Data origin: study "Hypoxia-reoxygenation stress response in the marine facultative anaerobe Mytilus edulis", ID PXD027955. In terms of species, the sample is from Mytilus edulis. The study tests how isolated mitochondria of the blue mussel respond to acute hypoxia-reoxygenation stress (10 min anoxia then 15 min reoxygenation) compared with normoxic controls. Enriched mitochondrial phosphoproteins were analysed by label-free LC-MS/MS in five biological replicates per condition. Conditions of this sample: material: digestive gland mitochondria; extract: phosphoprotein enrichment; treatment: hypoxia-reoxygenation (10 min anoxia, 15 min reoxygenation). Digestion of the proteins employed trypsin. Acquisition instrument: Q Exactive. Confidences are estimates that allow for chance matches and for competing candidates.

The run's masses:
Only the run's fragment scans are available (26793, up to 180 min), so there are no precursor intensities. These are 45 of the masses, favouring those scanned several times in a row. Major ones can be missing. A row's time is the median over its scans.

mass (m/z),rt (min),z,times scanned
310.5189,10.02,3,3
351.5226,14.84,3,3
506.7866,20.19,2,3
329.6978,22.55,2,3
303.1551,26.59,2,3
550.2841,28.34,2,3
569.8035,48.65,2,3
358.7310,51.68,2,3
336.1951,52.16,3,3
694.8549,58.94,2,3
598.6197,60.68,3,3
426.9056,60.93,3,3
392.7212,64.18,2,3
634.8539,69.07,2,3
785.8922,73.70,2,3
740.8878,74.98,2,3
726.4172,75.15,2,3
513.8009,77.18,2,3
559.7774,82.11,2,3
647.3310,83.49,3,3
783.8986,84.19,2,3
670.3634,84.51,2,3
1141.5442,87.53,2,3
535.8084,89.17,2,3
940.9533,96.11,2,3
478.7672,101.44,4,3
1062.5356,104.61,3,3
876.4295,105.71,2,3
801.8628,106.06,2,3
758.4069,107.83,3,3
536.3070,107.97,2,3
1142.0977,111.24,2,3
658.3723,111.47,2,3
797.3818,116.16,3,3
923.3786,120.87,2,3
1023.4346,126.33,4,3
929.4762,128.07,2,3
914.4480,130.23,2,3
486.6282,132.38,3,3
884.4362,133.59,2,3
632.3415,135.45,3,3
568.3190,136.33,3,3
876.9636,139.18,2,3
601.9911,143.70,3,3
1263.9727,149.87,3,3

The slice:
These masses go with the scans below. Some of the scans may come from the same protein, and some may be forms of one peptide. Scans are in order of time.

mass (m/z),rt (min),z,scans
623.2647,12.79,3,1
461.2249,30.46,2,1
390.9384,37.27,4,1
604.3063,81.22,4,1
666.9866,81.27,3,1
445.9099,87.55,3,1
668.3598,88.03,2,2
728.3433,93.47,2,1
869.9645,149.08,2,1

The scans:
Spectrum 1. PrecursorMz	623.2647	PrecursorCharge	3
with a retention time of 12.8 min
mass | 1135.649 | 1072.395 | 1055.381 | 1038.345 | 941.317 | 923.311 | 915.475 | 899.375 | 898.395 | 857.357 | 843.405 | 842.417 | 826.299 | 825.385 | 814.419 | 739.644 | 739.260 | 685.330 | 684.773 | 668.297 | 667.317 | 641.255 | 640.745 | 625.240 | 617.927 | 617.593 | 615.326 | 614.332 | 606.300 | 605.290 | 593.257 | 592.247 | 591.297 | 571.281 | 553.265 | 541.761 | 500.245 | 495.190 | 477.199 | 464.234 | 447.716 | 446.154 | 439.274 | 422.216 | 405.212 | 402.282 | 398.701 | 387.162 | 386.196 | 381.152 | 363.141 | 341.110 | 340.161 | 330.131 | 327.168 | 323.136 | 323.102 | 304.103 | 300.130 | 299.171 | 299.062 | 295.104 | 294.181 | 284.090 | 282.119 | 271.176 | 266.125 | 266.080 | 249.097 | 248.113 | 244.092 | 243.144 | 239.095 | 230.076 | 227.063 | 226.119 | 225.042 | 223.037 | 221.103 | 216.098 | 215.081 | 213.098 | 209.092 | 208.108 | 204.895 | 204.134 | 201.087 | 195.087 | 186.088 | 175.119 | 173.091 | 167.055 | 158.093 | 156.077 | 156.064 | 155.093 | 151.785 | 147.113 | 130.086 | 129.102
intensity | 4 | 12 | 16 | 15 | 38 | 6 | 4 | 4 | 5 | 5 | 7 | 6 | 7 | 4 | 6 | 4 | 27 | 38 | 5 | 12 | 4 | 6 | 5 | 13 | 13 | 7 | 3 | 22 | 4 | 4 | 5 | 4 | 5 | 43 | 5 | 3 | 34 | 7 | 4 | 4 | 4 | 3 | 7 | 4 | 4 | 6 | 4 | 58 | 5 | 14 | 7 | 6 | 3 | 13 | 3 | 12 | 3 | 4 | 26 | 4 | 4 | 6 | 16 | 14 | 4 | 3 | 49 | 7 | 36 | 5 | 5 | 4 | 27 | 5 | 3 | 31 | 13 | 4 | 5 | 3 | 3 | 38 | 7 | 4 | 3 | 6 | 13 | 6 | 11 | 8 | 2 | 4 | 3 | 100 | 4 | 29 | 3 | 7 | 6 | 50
Proposed peptide: HQDNEDSDNKNALSSGH
Confidence in the match: very strong
Protein: Apextrin C-terminal domain-containing protein (MEDL_66263, A0A8S3VEZ4)
Fragment ions: y1 (156.077) | y2 (213.098) | y3 (300.130) | y4 (387.162) | y5 (500.245) | y6 (571.281) | y7 (685.330) | y9^2 (464.234) | b2 (266.125) | b3 (381.152) | b4 (495.190) | b6 (739.260) | b7 (826.299) | b8 (941.317) | b9 (1055.381) | b12^2 (684.773) | y2-H2O (195.087) | y3-H2O (282.119) | y6-H2O (553.265) | y7-H2O (667.317) | y7-NH3 (668.297) | y8-NH3^2 (398.701) | y16-NH3^2 (857.357) | b2-H2O (248.113) | b2-NH3 (249.097) | b3-H2O (363.141) | b4-H2O^2 (239.095) | b8-H2O (923.311) | b9-NH3 (1038.345) | b11-NH3^2 (640.745) | p-NH3^3 (617.593) | internal NA-CO (158.093) | internal NA (186.088) | internal QD-CO (216.098) | internal DN (230.076) | internal NK (243.144) | internal QD (244.092) | internal NAL (299.171) | internal NEDS (446.154) | p-NH3^3 M+1 (617.927)

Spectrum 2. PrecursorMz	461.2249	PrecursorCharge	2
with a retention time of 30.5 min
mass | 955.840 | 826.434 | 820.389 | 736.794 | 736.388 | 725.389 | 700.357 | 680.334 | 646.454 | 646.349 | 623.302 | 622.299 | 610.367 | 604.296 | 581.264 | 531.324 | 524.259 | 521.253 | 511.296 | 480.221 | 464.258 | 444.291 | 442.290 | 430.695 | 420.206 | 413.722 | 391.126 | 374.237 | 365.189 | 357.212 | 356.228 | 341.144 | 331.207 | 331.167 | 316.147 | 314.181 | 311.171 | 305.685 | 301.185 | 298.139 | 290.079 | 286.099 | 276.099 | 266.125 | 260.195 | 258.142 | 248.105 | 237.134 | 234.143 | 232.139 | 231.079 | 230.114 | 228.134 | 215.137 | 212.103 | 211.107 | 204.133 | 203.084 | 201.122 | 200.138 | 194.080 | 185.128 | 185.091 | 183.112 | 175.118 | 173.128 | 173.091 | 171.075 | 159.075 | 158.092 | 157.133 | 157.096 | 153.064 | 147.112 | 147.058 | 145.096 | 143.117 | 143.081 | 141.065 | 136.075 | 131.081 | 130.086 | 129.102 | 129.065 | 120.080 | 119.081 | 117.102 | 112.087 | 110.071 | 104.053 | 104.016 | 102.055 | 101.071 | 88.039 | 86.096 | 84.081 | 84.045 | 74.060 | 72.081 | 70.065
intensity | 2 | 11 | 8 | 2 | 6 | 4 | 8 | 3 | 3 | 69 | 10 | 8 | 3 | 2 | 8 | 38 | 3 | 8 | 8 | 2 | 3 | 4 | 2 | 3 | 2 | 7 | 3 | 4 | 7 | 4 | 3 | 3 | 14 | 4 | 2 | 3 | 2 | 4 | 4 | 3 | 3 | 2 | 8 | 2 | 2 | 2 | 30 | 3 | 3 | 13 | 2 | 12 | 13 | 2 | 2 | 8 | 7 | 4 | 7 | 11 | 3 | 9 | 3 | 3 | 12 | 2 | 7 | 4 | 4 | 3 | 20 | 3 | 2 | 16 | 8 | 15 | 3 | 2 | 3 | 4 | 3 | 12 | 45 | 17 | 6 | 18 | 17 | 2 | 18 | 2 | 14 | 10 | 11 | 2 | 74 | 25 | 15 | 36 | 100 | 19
Proposed peptide: not identified

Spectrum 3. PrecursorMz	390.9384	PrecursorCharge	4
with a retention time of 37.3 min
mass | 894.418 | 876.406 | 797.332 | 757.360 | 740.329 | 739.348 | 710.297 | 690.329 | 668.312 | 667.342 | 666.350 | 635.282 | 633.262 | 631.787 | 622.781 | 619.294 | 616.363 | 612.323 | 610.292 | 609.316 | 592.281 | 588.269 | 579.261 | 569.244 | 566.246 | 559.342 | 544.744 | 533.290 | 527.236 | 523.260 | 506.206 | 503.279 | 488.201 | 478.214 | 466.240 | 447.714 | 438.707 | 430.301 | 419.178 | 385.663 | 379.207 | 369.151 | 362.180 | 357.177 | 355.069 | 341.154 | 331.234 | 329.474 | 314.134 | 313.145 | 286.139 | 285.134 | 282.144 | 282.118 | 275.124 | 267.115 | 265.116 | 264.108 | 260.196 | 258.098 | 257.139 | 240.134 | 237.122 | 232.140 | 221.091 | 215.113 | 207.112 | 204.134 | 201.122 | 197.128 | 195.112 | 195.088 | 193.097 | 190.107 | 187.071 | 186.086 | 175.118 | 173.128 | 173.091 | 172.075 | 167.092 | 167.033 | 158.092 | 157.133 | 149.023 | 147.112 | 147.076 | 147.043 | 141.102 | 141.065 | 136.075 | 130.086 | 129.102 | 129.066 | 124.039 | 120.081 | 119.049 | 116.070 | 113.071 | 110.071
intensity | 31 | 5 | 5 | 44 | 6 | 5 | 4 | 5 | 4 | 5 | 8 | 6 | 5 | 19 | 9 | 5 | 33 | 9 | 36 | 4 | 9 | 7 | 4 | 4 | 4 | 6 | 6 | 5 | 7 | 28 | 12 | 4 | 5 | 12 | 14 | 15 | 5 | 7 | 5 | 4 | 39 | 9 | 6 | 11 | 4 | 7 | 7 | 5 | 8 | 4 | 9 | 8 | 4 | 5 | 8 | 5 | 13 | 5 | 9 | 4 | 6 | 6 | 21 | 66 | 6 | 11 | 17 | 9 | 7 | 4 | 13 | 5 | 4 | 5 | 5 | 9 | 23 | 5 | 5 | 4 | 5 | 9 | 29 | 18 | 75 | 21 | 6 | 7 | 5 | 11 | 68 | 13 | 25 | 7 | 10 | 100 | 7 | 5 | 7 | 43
Proposed peptide: NALSSGHHFSGSFGR
Confidence in the match: very strong
Protein: Apextrin C-terminal domain-containing protein (MEDL_66263, A0A8S3VEZ4)
Fragment ions: y1 (175.118) | y2 (232.140) | y3 (379.207) | y3^2 (190.107) | y4 (466.240) | y5 (523.260) | y6 (610.292) | y7 (757.360) | y8 (894.418) | y8^2 (447.714) | y11^2 (588.269) | y12^2 (631.787) | b2 (186.086) | y2-NH3 (215.113) | y3-NH3 (362.180) | y6-H2O (592.281) | y7-H2O (739.348) | y7-NH3 (740.329) | y8-H2O (876.406) | y8-H2O^2 (438.707) | y11-H2O^2 (579.261) | y12-H2O^2 (622.781) | b3-NH3 (282.144) | a2 (158.092) | internal GH-CO (167.092) | internal LS-CO (173.128) | internal GH (195.088) | internal LS (201.122) | internal HF-CO (257.139) | internal SGH-H2O (264.108) | internal HH (275.124) | internal SGH (282.118) | internal HF (285.134) | internal SSGH (369.151) | internal SGHH (419.178) | Imm-H (110.071) | Imm-F (120.081)

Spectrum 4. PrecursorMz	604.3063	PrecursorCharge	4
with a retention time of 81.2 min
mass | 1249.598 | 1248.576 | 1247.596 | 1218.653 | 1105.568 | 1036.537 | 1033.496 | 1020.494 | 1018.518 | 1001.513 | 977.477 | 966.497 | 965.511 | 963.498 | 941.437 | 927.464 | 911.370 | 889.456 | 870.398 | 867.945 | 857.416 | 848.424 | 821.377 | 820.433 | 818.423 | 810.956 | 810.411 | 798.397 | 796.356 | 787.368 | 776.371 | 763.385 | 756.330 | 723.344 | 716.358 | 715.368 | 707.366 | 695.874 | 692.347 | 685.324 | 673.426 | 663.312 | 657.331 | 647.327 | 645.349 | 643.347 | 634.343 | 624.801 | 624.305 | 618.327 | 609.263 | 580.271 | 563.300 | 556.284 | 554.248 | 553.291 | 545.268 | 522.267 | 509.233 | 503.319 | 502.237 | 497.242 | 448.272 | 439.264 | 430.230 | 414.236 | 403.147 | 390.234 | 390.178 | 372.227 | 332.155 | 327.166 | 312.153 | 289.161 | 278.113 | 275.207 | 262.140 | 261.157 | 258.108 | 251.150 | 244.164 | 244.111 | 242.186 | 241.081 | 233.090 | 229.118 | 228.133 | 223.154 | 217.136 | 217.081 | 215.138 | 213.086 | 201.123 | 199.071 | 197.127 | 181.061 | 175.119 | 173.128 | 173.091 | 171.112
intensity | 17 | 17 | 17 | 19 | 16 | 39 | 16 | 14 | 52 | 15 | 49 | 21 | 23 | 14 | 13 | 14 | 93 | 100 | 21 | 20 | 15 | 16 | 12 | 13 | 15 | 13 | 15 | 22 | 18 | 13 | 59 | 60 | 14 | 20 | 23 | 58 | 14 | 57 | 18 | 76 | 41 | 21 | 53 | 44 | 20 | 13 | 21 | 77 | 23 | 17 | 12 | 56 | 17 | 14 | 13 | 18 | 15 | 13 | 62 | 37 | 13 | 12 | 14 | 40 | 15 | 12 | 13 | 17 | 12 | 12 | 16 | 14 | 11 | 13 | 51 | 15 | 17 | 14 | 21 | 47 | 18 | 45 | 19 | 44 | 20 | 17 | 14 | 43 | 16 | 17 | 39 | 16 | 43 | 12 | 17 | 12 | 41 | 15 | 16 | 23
Proposed peptide: HIEEATDDLTALKEETDIKDK
Confidence in the match: very strong
Protein: Protein OS-9 (MEDL_36073, A0A8S3SX54)
Fragment ions: y2 (262.140) | y3 (390.234) | y4 (503.319) | y7 (848.424) | y8 (977.477) | y9 (1105.568) | y9^2 (553.291) | y10 (1218.653) | y11^2 (645.349) | y12^2 (695.874) | b2 (251.150) | b4 (509.233) | b5 (580.271) | b7 (796.356) | b8 (911.370) | y3-H2O (372.227) | b6-H2O (663.312) | b6-H2O^2 (332.155) | b10-H2O^2 (554.248) | a2 (223.154) | internal ATDD (403.147)

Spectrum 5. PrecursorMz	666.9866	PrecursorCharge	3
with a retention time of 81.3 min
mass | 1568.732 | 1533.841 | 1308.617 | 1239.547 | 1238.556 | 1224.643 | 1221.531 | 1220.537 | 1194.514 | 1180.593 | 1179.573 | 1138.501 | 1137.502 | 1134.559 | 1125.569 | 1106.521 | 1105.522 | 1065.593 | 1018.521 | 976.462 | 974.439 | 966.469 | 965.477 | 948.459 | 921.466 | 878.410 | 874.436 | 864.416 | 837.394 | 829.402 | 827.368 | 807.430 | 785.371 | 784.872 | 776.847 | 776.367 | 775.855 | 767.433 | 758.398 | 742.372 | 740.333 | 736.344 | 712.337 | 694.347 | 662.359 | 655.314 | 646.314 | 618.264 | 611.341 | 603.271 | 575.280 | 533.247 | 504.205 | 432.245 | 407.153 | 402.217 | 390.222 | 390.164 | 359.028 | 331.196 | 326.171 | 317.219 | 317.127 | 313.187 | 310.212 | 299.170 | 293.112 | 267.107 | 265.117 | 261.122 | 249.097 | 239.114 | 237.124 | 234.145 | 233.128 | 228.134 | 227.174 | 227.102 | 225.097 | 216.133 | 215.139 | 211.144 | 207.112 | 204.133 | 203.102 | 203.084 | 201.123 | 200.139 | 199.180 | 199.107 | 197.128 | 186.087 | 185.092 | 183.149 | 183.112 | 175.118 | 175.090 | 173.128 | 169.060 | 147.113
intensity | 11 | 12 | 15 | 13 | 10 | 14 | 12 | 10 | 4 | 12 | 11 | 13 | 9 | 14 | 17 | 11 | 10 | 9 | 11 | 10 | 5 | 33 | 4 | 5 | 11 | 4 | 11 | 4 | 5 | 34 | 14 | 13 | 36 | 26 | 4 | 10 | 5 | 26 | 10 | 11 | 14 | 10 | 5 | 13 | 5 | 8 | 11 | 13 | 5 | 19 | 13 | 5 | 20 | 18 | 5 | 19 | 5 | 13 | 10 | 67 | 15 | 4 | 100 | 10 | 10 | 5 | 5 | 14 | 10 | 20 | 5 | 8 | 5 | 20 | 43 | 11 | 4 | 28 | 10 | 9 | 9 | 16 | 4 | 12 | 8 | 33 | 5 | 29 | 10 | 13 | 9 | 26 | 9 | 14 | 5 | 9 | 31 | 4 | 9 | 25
Proposed peptide: MANIPYENVHSFYTPSK via the M+1 peak
Confidence in the match: very strong
Protein: Reverse transcriptase domain-containing protein (MEDL_15001, A0A8S3QXJ2)
Fragment ions: y1 (147.113) | y2 (234.145) | y3 (331.196) | y4 (432.245) | y6 (742.372) | y7 (829.402) | y8 (966.469) | y10 (1179.573) | y11 (1308.617) | y12^2 (736.344) | y13 (1568.732) | y13^2 (784.872) | b2 (203.084) | b3 (317.127) | y2-H2O (216.133) | y3-H2O (313.187) | y8-H2O (948.459) | b11-H2O (1238.556) | b11-NH3 (1239.547) | a2 (175.090) | internal ANI (299.170) | internal PYE (390.164) | internal YEN (407.153) | internal PYEN (504.205) | internal PYENV (603.271) | internal PYENVH (740.333) | y13^2 M+1 (785.371)

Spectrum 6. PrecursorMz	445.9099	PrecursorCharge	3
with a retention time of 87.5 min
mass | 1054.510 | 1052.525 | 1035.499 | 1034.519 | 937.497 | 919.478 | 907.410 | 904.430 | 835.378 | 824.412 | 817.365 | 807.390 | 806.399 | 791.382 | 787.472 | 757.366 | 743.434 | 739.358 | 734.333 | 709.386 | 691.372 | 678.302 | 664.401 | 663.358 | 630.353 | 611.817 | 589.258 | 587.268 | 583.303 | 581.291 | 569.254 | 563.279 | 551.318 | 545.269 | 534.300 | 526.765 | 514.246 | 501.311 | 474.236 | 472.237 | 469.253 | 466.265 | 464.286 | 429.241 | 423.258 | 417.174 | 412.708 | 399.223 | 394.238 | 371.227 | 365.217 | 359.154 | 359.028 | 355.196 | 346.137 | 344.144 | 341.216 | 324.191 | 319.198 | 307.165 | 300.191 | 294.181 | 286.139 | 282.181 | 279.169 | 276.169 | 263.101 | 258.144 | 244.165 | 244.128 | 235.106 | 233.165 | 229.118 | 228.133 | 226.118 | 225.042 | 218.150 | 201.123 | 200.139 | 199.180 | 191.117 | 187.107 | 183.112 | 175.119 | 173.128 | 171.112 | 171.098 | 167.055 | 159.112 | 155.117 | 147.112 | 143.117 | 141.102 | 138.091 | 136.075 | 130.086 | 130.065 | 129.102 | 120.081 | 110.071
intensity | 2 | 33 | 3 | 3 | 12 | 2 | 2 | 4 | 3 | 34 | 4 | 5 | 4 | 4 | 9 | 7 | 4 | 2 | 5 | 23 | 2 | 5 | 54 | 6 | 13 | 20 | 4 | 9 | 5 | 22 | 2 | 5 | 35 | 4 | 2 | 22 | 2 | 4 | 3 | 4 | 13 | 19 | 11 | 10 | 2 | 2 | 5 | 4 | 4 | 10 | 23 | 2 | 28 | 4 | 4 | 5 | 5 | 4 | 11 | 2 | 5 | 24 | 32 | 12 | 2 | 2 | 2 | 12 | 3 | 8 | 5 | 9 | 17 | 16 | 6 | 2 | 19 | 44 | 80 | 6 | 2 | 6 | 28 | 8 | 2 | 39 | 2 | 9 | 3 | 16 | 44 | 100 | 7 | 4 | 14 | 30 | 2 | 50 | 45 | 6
Proposed peptide: LGIDLDKDFTAK
Confidence in the match: very strong
Protein: Reverse transcriptase domain-containing protein (MEDL_15001, A0A8S3QXJ2)
Fragment ions: y1 (147.112) | y2 (218.150) | y3 (319.198) | y4 (466.265) | y5 (581.291) | y6 (709.386) | y6^2 (355.196) | y7 (824.412) | y7^2 (412.708) | y8 (937.497) | y8^2 (469.253) | y9 (1052.525) | y9^2 (526.765) | y10^2 (583.303) | y11^2 (611.817) | b2 (171.112) | b4 (399.223) | y1-H2O (129.102) | y1-NH3 (130.086) | y2-H2O (200.139) | y2-NH3 (201.123) | y5-H2O (563.279) | y6-H2O (691.372) | y7-H2O (806.399) | y7-NH3 (807.390) | y8-H2O (919.478) | y9-H2O (1034.519) | y9-NH3 (1035.499) | a2 (143.117) | a4 (371.227) | internal ID (229.118) | internal DF-CO (235.106) | internal DK (244.128) | internal DF (263.101) | internal GID (286.139) | internal DLD (344.144) | internal DKD (359.154) | internal DLDK (472.237) | Imm-F (120.081)
Probable co-eluting peptide: NLLSVAFK (2+, m/z 446.27): b2 (228.133) | y2 (294.181) | b3 (341.216) | y3 (365.217) | y4 (464.286) | y5 (551.318) | y6 (664.401)

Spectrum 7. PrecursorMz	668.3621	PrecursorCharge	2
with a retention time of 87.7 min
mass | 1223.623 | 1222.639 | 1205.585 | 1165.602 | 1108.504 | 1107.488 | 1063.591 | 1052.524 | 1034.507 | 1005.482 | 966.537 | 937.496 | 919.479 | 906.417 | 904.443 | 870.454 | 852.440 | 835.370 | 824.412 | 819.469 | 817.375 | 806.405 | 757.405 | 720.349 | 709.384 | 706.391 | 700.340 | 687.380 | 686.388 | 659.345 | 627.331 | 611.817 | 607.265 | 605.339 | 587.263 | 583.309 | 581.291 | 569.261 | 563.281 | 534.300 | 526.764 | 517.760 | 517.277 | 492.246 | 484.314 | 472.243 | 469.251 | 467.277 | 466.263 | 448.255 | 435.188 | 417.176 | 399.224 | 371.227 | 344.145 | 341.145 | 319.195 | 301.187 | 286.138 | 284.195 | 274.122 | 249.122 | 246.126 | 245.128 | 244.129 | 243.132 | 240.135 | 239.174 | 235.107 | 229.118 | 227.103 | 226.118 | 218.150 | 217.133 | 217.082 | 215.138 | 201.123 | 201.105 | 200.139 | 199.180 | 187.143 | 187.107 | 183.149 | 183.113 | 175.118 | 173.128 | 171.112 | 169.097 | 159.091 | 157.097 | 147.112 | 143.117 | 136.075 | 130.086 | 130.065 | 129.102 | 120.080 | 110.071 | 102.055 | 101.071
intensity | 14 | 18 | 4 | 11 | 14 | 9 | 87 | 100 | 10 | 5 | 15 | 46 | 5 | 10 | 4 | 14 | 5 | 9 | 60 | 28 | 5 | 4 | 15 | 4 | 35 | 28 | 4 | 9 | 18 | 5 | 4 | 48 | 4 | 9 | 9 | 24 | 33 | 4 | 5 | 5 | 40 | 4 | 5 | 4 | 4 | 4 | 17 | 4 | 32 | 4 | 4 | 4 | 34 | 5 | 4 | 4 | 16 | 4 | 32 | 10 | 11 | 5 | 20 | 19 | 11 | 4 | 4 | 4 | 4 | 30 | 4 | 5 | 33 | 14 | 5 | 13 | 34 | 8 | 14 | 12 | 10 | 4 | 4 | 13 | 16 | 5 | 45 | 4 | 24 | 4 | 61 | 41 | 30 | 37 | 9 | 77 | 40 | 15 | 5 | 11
The same neutral mass as scan 6, in a different charge state and at about the same time. Recurring here: that scan's y6, y7, y8, y8^2, y9, y9^2, y10^2 and y11^2.
Proposed peptide: LGIDLDKDFTAK
Confidence in the match: very strong
Protein: Reverse transcriptase domain-containing protein (MEDL_15001, A0A8S3QXJ2)
Fragment ions: y1 (147.112) | y2 (218.150) | y3 (319.195) | y4 (466.263) | y5 (581.291) | y6 (709.384) | y7 (824.412) | y8 (937.496) | y8^2 (469.251) | y9 (1052.524) | y9^2 (526.764) | y10 (1165.602) | y10^2 (583.309) | y11 (1222.639) | y11^2 (611.817) | b2 (171.112) | b3 (284.195) | b4 (399.224) | b6 (627.331) | b8 (870.454) | y1-H2O (129.102) | y1-NH3 (130.086) | y2-H2O (200.139) | y2-NH3 (201.123) | y3-H2O (301.187) | y4-H2O (448.255) | y5-H2O (563.281) | y7-H2O (806.405) | y8-H2O (919.479) | y9-H2O (1034.507) | y9-H2O^2 (517.760) | b8-H2O (852.440) | a2 (143.117) | a4 (371.227) | p-H2O^2 (659.345) | internal ID (229.118) | internal DK (244.129) | internal FT (249.122) | internal GID (286.138) | internal DLD (344.145) | internal DFTA (435.188) | internal KDFT (492.246) | Imm-F (120.080)

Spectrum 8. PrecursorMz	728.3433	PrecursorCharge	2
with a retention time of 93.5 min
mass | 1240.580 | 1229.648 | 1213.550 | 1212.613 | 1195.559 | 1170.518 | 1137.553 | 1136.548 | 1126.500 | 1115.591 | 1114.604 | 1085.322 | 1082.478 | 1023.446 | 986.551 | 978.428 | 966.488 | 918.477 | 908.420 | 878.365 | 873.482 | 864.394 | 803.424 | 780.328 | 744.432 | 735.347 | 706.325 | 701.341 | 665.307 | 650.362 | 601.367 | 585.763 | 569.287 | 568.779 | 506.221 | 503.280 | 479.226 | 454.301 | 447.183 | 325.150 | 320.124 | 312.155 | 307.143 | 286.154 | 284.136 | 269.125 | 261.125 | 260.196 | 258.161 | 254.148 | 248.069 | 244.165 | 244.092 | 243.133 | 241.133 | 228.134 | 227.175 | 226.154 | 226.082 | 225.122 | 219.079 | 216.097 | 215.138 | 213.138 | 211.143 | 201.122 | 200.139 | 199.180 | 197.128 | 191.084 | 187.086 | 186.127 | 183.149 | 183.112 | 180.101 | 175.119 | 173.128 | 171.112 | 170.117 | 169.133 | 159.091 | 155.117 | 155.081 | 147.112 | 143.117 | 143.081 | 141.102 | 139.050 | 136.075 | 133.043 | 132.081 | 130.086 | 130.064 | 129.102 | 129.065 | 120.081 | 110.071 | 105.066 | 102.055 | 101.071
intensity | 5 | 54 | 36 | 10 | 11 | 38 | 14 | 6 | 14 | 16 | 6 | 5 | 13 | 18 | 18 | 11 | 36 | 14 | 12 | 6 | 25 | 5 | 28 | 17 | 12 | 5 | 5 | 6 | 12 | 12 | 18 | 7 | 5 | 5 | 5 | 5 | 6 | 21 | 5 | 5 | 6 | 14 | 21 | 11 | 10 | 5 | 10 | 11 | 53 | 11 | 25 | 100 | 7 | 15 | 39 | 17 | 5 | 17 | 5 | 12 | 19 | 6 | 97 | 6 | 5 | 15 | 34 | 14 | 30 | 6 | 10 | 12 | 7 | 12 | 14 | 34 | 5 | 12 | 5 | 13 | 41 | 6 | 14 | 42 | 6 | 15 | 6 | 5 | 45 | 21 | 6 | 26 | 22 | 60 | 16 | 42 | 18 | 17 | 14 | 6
Proposed peptide: WVFDKDWTAC(cam)K
Confidence in the match: very strong
Protein: Reverse transcriptase domain-containing protein (MEDL_15001, A0A8S3QXJ2)
Fragment ions: y1 (147.112) | y2 (307.143) | y4 (479.226) | y5 (665.307) | y6 (780.328) | y7 (908.420) | y8 (1023.446) | y9 (1170.518) | y9^2 (585.763) | b2 (286.154) | y1-H2O (129.102) | y1-NH3 (130.086) | a2 (258.161) | internal FDKD (506.221) | Imm-F (120.081) | Imm-C(cam) (133.043) | Imm-W (159.091)
Probable co-eluting peptide: EISC(cam)YSDFPIPK (2+, m/z 728.34): b2 (243.133) | y2 (244.165) | y4 (454.301) | y5 (601.367) | y7 (803.424) | y8 (966.488) | y10 (1213.550)

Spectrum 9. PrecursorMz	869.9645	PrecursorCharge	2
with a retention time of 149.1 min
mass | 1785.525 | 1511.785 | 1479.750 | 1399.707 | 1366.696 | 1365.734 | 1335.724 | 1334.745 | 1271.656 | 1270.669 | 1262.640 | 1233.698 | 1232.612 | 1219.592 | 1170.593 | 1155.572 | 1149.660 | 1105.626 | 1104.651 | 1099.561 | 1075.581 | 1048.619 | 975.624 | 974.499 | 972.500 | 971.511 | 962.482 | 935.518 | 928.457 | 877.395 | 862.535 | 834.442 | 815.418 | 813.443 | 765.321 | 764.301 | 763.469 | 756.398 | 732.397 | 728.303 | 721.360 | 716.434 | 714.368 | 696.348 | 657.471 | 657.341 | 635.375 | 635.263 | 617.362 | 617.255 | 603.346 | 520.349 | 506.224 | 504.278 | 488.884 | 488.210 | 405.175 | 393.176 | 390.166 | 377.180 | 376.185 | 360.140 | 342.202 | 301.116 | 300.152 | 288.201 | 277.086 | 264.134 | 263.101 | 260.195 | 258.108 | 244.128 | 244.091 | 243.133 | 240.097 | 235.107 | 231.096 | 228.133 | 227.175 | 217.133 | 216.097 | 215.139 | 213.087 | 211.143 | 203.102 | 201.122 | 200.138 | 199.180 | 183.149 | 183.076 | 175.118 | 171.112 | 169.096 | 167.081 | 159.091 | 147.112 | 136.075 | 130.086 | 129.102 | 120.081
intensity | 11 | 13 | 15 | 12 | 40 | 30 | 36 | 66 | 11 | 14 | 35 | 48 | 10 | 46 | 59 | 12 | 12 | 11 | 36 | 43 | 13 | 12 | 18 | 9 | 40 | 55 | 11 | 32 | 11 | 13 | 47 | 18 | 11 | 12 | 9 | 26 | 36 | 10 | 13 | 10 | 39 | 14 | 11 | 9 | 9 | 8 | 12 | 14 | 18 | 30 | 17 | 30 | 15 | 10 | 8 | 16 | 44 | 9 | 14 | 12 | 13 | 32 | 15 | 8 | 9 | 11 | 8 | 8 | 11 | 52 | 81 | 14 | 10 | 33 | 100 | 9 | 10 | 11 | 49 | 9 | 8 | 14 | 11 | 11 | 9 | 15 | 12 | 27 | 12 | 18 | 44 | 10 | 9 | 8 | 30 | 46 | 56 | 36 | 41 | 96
Proposed peptide: (ac)-ASGFTEEIVKDFIIK
Confidence in the match: very strong
Protein: SOWAHA-C winged helix-turn-helix domain-containing protein (MEDL_41784, A0A8S3T625)
Fragment ions: y1 (147.112) | y2 (260.195) | y4 (520.349) | y5 (635.375) | y6 (763.469) | y7 (862.535) | y8 (975.624) | y9 (1104.651) | y10 (1233.698) | y10^2 (617.362) | y11 (1334.745) | y14^2 (813.443) | b3 (258.108) | b4 (405.175) | b5 (506.224) | b6 (635.263) | b7 (764.301) | b8 (877.395) | b11 (1219.592) | b13 (1479.750) | y1-H2O (129.102) | y1-NH3 (130.086) | y12-H2O^2 (732.397) | b2-H2O (183.076) | b3-H2O (240.097) | b5-H2O (488.210) | b6-H2O (617.255) | a4 (377.180) | internal TE-CO (203.102) | internal TE-H2O (213.087) | internal EI-CO (215.139) | internal TE (231.096) | internal DF-CO (235.107) | internal EI (243.133) | internal KD (244.128) | internal DF (263.101) | internal EIV (342.202) | internal TEE (360.140) | internal DFI (376.185) | internal SGFT (393.176) | internal KDFI (504.278) | Imm-F (120.081)
Probable co-eluting peptide: LILEVAQHLGENFVR (2+, m/z 869.48): y1 (175.118) | b2 (227.175) | y6 (721.360) | y7 (834.442) | y9 (1099.561) | y10 (1170.593) | y13 (1511.785)

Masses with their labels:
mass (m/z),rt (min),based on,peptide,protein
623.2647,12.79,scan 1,HQDNEDSDNKNALSSGH,Apextrin C-terminal domain-containing protein (A0A8S3VEZ4)
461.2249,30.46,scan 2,no label,-
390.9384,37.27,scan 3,NALSSGHHFSGSFGR,Apextrin C-terminal domain-containing protein (A0A8S3VEZ4)
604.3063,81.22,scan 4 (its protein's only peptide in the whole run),HIEEATDDLTALKEETDIKDK,Protein OS-9 (A0A8S3SX54) (rests on one peptide)
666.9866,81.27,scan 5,MANIPYENVHSFYTPSK via the M+1 peak,Reverse transcriptase domain-containing protein (A0A8S3QXJ2)
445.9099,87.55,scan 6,LGIDLDKDFTAK,Reverse transcriptase domain-containing protein (A0A8S3QXJ2)
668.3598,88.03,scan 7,LGIDLDKDFTAK,Reverse transcriptase domain-containing protein (A0A8S3QXJ2)
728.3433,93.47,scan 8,WVFDKDWTAC(cam)K,Reverse transcriptase domain-containing protein (A0A8S3QXJ2)
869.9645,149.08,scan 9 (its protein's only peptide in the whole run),(ac)-ASGFTEEIVKDFIIK,SOWAHA-C winged helix-turn-helix domain-containing protein (A0A8S3T625) (rests on one peptide)

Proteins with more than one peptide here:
- Scans 1 and 3: 2 peptides of Apextrin C-terminal domain-containing protein (MEDL_66263, A0A8S3VEZ4). These scans cover residues 44-68 of its 223 residues.
- Scans 5, 6, 7 and 8: 3 peptides of Reverse transcriptase domain-containing protein (MEDL_15001, A0A8S3QXJ2). These scans cover residues 644-660, 688-699 and 724-734 of its 855 residues.